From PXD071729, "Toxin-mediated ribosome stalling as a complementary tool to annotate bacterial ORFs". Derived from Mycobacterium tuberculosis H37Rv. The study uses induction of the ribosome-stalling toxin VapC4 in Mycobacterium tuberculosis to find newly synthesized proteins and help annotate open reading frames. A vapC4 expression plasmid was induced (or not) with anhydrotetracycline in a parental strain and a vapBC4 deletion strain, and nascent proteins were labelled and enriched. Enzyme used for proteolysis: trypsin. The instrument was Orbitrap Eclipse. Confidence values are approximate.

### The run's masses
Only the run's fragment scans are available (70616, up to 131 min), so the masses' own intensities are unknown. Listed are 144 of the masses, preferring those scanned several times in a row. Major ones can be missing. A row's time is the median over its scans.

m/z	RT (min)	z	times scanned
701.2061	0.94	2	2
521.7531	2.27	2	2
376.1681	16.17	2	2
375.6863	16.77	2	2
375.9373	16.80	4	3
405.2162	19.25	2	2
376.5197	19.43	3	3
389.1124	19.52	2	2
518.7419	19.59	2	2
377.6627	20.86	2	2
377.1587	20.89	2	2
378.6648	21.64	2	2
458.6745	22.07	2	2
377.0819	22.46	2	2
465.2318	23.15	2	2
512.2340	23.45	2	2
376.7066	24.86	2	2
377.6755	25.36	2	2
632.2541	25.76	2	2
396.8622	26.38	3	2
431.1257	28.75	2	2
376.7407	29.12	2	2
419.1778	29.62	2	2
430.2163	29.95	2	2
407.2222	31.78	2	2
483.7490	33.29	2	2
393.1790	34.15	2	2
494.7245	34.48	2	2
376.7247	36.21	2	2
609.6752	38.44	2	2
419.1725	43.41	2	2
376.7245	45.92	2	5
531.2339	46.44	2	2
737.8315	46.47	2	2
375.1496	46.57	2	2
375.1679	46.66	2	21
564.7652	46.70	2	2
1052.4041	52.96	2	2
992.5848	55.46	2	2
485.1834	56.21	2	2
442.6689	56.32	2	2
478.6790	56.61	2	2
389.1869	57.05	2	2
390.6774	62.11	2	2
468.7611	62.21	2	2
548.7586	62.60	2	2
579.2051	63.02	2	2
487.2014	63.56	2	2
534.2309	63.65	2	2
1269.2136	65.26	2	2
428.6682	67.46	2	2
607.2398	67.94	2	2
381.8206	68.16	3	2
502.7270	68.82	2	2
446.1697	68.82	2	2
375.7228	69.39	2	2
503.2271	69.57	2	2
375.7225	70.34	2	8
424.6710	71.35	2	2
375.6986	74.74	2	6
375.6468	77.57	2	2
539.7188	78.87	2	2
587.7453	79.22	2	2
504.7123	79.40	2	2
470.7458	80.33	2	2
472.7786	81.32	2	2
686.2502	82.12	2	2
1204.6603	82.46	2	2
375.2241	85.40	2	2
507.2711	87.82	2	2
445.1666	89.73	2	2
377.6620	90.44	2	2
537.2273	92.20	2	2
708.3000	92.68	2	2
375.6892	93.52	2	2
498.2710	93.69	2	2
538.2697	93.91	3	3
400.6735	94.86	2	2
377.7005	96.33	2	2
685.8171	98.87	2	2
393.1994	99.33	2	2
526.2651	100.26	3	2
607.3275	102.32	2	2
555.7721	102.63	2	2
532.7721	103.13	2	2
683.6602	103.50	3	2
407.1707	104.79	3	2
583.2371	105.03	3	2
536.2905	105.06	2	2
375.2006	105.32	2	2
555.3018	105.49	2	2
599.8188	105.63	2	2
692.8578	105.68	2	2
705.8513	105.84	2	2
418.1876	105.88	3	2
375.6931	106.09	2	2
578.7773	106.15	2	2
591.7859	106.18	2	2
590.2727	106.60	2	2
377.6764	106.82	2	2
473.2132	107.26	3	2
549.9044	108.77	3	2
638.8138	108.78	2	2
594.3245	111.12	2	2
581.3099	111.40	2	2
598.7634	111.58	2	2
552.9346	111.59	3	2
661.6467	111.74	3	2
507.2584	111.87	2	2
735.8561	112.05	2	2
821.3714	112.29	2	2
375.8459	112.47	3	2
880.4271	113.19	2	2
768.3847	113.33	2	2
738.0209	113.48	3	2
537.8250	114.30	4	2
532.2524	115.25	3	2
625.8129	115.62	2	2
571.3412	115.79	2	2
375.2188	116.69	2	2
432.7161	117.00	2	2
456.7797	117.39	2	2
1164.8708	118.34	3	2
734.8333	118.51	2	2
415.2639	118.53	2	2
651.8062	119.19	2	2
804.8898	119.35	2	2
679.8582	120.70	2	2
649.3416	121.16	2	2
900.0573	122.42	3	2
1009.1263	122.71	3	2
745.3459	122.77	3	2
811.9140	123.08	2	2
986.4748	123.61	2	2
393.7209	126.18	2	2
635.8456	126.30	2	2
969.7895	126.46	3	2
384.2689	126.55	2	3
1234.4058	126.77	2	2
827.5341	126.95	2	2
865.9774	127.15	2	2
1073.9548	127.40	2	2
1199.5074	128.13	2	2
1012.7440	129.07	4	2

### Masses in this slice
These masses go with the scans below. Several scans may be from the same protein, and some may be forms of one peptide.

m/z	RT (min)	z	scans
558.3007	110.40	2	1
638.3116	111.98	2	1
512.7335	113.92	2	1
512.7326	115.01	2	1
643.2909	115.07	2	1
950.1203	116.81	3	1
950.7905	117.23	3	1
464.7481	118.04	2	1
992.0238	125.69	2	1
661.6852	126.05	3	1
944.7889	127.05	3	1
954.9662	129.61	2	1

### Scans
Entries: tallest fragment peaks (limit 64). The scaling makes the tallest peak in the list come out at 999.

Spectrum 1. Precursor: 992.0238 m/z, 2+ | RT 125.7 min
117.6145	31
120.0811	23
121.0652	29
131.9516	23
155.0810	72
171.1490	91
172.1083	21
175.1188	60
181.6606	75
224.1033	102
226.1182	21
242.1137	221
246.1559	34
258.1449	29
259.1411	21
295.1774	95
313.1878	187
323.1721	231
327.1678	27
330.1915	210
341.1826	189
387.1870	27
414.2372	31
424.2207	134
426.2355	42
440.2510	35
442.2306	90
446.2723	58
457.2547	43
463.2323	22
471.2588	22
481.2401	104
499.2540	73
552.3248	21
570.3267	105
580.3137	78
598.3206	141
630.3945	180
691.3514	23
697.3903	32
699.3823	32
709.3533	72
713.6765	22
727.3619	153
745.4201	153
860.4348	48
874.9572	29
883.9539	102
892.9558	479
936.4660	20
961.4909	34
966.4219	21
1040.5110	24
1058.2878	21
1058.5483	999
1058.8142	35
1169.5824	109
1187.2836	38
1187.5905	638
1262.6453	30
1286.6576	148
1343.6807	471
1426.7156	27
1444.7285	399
Peak assignments: y1 175.1188, y2 246.1559, y4 446.2723, y6 630.3945, y7 745.4201, y9 961.4909, y10 1058.5483, y11 1187.5905, y12 1286.6576, y13 1343.6807, y14 1444.7285, y18++ 892.9558, b5 440.2510, b8 697.3903, y11-H2O 1169.5824, y14-H2O 1426.7156, y18-H2O++ 883.9539, a2 171.1490, int(PG) 155.0810, int(PGS-H2O) 224.1033, int(PGS) 242.1137, int(VTG) 258.1449, int(VPGS) 341.1826, int(TGVE) 387.1870, int(PGSVT) 442.2306, int(PGSVTG) 499.2540
Proposed peptide: VVPGSVTGVEPTDDALSLAR
Assignment confidence: near certain, 99%
Protein: Methyltransferase domain-containing protein (Rv0839, I6X9X6)

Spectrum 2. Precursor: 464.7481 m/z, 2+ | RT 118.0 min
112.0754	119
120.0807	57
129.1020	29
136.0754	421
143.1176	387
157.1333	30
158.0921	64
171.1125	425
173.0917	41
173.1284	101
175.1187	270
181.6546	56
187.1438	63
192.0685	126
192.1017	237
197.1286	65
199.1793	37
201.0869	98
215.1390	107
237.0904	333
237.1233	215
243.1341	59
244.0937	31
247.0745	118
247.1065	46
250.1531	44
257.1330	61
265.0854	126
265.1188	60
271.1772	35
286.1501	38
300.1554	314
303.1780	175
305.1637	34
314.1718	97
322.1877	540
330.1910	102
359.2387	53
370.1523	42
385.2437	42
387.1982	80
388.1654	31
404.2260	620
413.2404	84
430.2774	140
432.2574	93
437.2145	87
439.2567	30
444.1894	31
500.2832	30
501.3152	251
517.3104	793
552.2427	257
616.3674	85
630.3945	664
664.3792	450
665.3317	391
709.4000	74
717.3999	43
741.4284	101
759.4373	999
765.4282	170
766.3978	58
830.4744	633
Peak assignments: y1 175.1187, y3 359.2387, y4 430.2774, y5 501.3152, y6 664.3792, y7 765.4282, b2 265.1188, y1-NH3 158.0921, y2-NH3 271.1772, b2-H2O 247.1065, b5-H2O 552.2427, a2 237.1233, immonium Y 136.0754
Proposed peptide: YTYAAALR
Assignment confidence: near certain, 99%
Protein: Magnesium transport protein CorA (corA, O50455)
Likely interfering peptide: VAELITGAR, charge 2, m/z 465.27; its peaks: b2 171.1125, b3 300.1554, y3 303.1780, y4 404.2260, b4 413.2404, y5 517.3104, y6 630.3945, y7 759.4373, y8 830.4744

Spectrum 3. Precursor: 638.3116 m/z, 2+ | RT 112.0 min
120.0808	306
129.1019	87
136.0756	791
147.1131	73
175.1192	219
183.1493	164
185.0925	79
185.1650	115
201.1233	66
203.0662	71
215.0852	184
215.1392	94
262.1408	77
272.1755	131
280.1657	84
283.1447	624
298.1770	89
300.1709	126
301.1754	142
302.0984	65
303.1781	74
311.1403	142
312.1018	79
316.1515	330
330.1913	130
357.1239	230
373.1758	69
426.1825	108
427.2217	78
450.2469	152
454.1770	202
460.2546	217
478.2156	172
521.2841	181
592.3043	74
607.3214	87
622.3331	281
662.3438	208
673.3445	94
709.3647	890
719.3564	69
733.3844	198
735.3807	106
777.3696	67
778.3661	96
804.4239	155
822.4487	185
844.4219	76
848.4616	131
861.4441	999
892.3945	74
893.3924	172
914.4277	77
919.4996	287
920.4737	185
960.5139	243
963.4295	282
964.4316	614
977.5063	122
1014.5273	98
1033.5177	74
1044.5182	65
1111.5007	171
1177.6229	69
Peak assignments: y1 175.1192, y2 303.1781, y3 450.2469, y4 521.2841, y5 622.3331, y6 709.3647, y7 822.4487, y8 919.4996, y8++ 460.2546, b3 357.1239, b4 454.1770, a2 215.0852, a4 426.1825, int(PLS-H2O) 280.1657, int(PLS) 298.1770, immonium F 120.0808
Proposed peptide: C[+39.9949]VNPLSTAFQR
Assignment confidence: likely, 70%
Protein: Magnesium transport protein CorA (corA, O50455), if the peptide is right

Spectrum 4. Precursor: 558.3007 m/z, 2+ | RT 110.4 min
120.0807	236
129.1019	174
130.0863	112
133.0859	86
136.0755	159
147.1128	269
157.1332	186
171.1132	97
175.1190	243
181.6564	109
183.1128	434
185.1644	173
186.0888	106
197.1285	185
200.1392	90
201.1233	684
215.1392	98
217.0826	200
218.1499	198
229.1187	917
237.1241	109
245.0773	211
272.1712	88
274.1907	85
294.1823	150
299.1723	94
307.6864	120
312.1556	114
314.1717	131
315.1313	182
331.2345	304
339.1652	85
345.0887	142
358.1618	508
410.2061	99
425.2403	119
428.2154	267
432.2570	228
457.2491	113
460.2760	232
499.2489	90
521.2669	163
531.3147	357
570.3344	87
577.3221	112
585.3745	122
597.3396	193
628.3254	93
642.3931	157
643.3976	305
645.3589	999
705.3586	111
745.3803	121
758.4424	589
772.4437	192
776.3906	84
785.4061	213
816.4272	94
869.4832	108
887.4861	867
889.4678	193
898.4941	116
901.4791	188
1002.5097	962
Peak assignments: y1 147.1128, y2 218.1499, y3 331.2345, y4 460.2760, y5 531.3147, y6 645.3589, y7 758.4424, y8 887.4861, y9 1002.5097, b2 229.1187, b3 358.1618, y1-H2O 129.1019, y1-NH3 130.0863, y2-H2O 200.1392, y6-NH3 628.3254, y8-H2O 869.4832, a2 201.1233, int(NA) 186.0888, int(DE-CO) 217.0826, int(DE) 245.0773, int(INA) 299.1723, int(AEL) 314.1717, int(NAE) 315.1313, int(EINA) 428.2154
Proposed peptide: LDEINAELAK
Assignment confidence: near certain, 99%
Protein: Probable biotin-dependent acyl-coenzyme A carboxylase beta2 subunit (accD2, O86318)

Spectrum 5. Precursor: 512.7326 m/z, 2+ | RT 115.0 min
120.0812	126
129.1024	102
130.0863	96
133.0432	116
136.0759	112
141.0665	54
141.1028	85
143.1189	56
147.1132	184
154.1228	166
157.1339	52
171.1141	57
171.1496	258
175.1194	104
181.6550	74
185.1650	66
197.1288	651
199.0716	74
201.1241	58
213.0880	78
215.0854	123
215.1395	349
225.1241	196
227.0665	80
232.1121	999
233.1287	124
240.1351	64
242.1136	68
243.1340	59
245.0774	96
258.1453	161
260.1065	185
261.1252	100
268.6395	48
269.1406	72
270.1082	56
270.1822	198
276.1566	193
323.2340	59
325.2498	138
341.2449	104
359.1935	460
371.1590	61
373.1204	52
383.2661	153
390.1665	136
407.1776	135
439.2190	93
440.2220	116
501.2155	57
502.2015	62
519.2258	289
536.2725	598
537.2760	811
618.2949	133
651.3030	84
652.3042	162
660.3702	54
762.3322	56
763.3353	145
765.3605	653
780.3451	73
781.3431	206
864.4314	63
Peak assignments: y1 147.1132, y3 359.1935, y4 519.2258, y5 618.2949, y6 765.3605, y7 864.4314, b2 260.1065, b3 407.1776, b6 763.3353, y1-H2O 129.1024, y1-NH3 130.0863, y4-H2O 501.2155, y4-NH3 502.2015, a1 133.0432, a2 232.1121, int(C[+57.0215]PD) 373.1204, immonium F 120.0812
Proposed peptide: C[+57.0215]VFVC[+57.0215]PDK
Assignment confidence: near certain, 99%
Protein: Probable cystathionine beta-synthase Rv1077 (cbs, P9WP51)

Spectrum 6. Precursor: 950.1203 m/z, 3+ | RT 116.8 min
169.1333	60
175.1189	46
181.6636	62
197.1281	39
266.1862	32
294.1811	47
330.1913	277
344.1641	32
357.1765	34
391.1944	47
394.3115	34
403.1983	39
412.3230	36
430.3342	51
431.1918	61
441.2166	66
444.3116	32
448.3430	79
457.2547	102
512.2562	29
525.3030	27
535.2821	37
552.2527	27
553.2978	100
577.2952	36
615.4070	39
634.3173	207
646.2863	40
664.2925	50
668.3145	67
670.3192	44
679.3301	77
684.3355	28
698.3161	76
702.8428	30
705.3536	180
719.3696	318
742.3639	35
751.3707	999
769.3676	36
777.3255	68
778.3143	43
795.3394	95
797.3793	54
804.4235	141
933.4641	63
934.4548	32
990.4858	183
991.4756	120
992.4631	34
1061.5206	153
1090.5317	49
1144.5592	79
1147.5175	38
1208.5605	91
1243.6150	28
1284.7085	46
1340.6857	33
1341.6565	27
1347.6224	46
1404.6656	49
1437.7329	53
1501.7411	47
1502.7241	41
Peak assignments: y1 175.1189, y3 391.1944, y5 577.2952, y6 634.3173, y7 705.3536, y8 804.4235, y9 933.4641, y10 990.4858, y11 1061.5206, y12 1208.5605, y14 1404.6656, y14++ 702.8428, y15 1501.7411, y15++ 751.3707, b6 664.2925, b7 795.3394, b10 1090.5317, b13 1347.6224, y12-CH4SO 1144.5592, y14-CH4SO 1340.6857, y15-CH4SO 1437.7329, y15-CH4SO++ 719.3696, y15-H2O++ 742.3639, b4-H2O 431.1918, b6-H2O 646.2863, b7-H2O 777.3255, b7-NH3 778.3143, int(PV-CO) 169.1333, int(PV) 197.1281, int(PPV) 294.1811, int(PVM[+15.9949]) 344.1641, int(VGAE) 357.1765, int(PPVM[+15.9949]) 441.2166, int(PPVM[+15.9949]A) 512.2562, int(PVVGAE) 553.2978
Proposed peptide: EYGVSQMPVVGAEPPVM[+15.9949]AGEVAGSVSER
Assignment confidence: near certain, 99%
Protein: Probable cystathionine beta-synthase Rv1077 (cbs, P9WP51)

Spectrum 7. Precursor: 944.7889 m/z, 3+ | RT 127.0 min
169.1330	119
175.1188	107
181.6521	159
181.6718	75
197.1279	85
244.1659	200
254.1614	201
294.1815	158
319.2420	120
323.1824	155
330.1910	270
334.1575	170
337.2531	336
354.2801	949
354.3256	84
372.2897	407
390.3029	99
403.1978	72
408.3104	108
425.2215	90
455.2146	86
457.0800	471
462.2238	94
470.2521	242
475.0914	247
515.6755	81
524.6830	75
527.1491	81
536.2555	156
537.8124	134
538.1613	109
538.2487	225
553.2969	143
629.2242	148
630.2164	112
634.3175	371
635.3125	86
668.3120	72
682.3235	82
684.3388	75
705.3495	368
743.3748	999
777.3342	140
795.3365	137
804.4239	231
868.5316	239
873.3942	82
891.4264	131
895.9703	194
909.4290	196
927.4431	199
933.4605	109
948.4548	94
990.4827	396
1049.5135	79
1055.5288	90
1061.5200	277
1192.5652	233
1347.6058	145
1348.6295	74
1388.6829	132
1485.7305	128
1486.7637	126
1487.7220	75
Relative to scan 6, the neutral mass is about 15.99 Da lighter. The peaks in common include that scan's b13, y1, y6, y7, y8, y9, y10 and y11. Moved by the same mass, divided by the ion's charge: scan 6's y12 to 1192.5652, y14 to 1388.6829, y15 to 1485.7305, y15++ to 743.3748.
Peak assignments: y1 175.1188, y6 634.3175, y7 705.3495, y8 804.4239, y9 933.4605, y10 990.4827, y11 1061.5200, y12 1192.5652, y14 1388.6829, y15 1485.7305, y15++ 743.3748, b7 795.3365, b13 1347.6058, b7-H2O 777.3342, int(PPV) 294.1815, int(PPVM) 425.2215, int(PVVGAE) 553.2969
Proposed peptide: EYGVSQMPVVGAEPPVMAGEVAGSVSER
Assignment confidence: very likely, 90%
Protein: Probable cystathionine beta-synthase Rv1077 (cbs, P9WP51)

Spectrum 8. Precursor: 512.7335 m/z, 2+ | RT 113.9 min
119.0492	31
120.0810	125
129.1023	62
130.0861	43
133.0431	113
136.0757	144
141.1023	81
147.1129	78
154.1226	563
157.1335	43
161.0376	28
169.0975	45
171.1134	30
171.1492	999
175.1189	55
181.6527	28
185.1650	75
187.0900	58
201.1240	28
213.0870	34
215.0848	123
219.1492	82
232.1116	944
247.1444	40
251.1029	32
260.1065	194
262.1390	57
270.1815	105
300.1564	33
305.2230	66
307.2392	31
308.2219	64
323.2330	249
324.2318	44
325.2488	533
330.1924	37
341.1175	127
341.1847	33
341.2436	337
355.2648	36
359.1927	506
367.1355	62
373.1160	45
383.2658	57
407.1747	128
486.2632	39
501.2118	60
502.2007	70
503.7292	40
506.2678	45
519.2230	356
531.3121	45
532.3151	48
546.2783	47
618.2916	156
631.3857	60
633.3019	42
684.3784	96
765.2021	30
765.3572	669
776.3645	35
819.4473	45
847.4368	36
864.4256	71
Same precursor as scan 5. The peaks in common include that scan's b2, b3, y1, y3, y4, y5, y6 and y7.
Peak assignments: y1 147.1129, y2 262.1390, y3 359.1927, y4 519.2230, y5 618.2916, y6 765.3572, y7 864.4256, b2 260.1065, b3 407.1747, y1-H2O 129.1023, y1-NH3 130.0861, y3-H2O 341.1847, y4-H2O 501.2118, y4-NH3 502.2007, a1 133.0431, a2 232.1116, p-H2O++ 503.7292, int(PD) 213.0870, int(VF-CO) 219.1492, int(VF) 247.1444, int(C[+57.0215]PD) 373.1160, immonium F 120.0810
Proposed peptide: C[+57.0215]VFVC[+57.0215]PDK
Assignment confidence: near certain, 99%
Protein: Probable cystathionine beta-synthase Rv1077 (cbs, P9WP51)

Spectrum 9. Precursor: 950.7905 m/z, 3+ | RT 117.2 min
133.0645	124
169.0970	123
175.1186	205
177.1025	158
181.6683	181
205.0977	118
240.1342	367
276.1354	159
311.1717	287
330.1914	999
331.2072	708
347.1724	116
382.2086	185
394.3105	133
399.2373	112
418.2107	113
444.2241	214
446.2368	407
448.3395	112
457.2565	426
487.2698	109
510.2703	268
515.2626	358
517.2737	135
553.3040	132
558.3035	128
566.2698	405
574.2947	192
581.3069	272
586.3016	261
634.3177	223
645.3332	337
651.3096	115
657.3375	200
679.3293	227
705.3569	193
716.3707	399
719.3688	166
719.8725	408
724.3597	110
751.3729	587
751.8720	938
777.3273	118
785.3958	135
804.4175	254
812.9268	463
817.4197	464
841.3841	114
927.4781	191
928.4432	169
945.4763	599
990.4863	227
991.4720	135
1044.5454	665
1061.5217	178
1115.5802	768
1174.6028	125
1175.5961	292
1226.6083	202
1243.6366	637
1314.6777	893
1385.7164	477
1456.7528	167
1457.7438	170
Peak assignments: y1 175.1186, y6 634.3177, y7 705.3569, y8 804.4175, y10 990.4863, y11 1061.5217, y15++ 751.3729, b9 991.4720, y13-CH4SO 1243.6366, y15-CH4SO++ 719.3688, b7-H2O 777.3273, y15-CH4SO++ isotope 719.8725, y15++ isotope 751.8720
Proposed peptide: EYGVSQMPVVGAEPPVM[+15.9949]AGEVAGSVSER at M+2
Assignment confidence: very likely, 90%
Protein: Probable cystathionine beta-synthase Rv1077 (cbs, P9WP51)

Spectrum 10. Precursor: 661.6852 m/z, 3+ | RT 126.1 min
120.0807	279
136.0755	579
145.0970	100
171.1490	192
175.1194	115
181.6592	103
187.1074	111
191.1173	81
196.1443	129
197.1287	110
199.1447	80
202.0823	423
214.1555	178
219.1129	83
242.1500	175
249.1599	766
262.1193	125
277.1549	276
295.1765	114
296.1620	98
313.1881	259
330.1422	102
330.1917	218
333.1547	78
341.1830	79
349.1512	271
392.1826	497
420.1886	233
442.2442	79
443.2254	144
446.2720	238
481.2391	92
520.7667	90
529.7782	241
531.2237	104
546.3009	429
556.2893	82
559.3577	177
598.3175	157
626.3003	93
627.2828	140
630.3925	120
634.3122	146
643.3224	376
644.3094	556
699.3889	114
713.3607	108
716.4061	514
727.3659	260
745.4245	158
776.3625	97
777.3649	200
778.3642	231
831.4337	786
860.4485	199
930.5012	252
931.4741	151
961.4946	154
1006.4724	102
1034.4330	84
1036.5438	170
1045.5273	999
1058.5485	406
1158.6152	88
The same neutral mass as scan 1, in a different charge state and at about the same time. The peaks in common include scan 1's y1, y4, y6, y7, y9 and y10.
Peak assignments: y1 175.1194, y4 446.2720, y5 559.3577, y6 630.3925, y7 745.4245, y8 860.4485, y9 961.4946, y10 1058.5485, y10++ 529.7782, b2 199.1447, a2 171.1490
Proposed peptide: VVPGSVTGVEPTDDALSLAR
Assignment confidence: very likely, 90%
Protein: Methyltransferase domain-containing protein (Rv0839, I6X9X6)

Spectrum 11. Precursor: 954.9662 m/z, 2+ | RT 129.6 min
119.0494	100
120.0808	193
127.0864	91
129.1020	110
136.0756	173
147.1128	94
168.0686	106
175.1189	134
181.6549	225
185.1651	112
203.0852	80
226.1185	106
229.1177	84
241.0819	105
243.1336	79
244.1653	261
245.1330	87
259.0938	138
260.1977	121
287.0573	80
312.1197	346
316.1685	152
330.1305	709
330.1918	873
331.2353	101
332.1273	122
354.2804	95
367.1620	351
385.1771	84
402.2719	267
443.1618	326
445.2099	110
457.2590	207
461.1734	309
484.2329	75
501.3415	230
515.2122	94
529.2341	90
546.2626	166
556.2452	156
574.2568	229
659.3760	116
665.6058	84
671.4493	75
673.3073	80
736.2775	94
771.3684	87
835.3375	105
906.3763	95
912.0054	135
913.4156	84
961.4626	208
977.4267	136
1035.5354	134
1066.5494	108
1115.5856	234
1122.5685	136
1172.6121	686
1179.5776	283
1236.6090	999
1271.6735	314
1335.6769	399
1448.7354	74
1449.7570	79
Peak assignments: y1 147.1128, y2 260.1977, y3 331.2353, y4 402.2719, y5 501.3415, y7 671.4493, y10 1035.5354, y11 1122.5685, y12 1179.5776, y13 1236.6090, y14 1335.6769, b2 259.0938, b3 330.1305, b4 461.1734, b5 574.2568, y1-H2O 129.1020, y12-CH4SO 1115.5856, y13-CH4SO 1172.6121, y14-CH4SO 1271.6735, b2-H2O 241.0819, b3-H2O 312.1197, b4-H2O 443.1618, b5-H2O 556.2452, a5 546.2626, int(AM) 203.0852, int(ML) 245.1330, int(AML) 316.1685, int(EAM) 332.1273, int(EAML) 445.2099
Proposed peptide: EEAMLVGGSC[+57.0215]GM[+15.9949]AVVAALK
Assignment confidence: near certain, 99%
Protein: Probable cystathionine beta-synthase Rv1077 (cbs, P9WP51)

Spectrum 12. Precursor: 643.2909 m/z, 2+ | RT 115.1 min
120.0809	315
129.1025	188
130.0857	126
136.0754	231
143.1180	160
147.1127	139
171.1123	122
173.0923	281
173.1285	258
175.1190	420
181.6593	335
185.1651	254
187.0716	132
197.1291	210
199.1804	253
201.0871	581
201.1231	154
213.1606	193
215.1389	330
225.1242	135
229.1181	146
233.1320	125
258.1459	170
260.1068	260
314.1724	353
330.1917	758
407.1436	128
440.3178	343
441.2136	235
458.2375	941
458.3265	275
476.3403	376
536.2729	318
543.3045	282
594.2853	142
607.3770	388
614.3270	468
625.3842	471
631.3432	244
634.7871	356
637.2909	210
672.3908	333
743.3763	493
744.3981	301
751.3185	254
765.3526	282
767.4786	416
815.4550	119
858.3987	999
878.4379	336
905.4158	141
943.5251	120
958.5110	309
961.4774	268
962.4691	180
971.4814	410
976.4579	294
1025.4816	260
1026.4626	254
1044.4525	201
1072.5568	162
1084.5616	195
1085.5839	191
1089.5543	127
Peak assignments: y1 175.1190, y5 637.2909, y6 765.3526, y7 878.4379, y8 1025.4816, b2 260.1068, b3 407.1436, y8-CH4SO 961.4774, immonium F 120.0809
Proposed peptide: MQM[+15.9949]LQDEFAR at M+1
Assignment confidence: likely, 75%
Protein: Mycothiol S-conjugate amidase (mca, P9WJN1), if the peptide is right

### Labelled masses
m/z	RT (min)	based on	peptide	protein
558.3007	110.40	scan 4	LDEINAELAK	accD2
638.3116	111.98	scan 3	C[+39.9949]VNPLSTAFQR (uncertain)	corA, if the peptide is right
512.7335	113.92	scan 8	C[+57.0215]VFVC[+57.0215]PDK	cbs
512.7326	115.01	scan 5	C[+57.0215]VFVC[+57.0215]PDK	cbs
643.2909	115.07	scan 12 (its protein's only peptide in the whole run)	MQM[+15.9949]LQDEFAR at M+1 (uncertain)	mca, if the peptide is right (rests on one peptide)
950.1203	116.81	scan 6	EYGVSQMPVVGAEPPVM[+15.9949]AGEVAGSVSER	cbs
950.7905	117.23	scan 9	EYGVSQMPVVGAEPPVM[+15.9949]AGEVAGSVSER at M+2	cbs
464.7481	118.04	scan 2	YTYAAALR	corA
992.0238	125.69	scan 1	VVPGSVTGVEPTDDALSLAR	Methyltransferase domain-containing protein (I6X9X6)
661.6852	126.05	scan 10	VVPGSVTGVEPTDDALSLAR	Methyltransferase domain-containing protein (I6X9X6)
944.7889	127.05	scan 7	EYGVSQMPVVGAEPPVMAGEVAGSVSER	cbs
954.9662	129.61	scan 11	EEAMLVGGSC[+57.0215]GM[+15.9949]AVVAALK	cbs

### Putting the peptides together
- Scans 5, 6, 7, 8, 9 and 11: 3 peptides of Probable cystathionine beta-synthase Rv1077 (cbs, P9WP51). These scans cover residues 90-97, 261-279 and 362-389 of its 464 residues.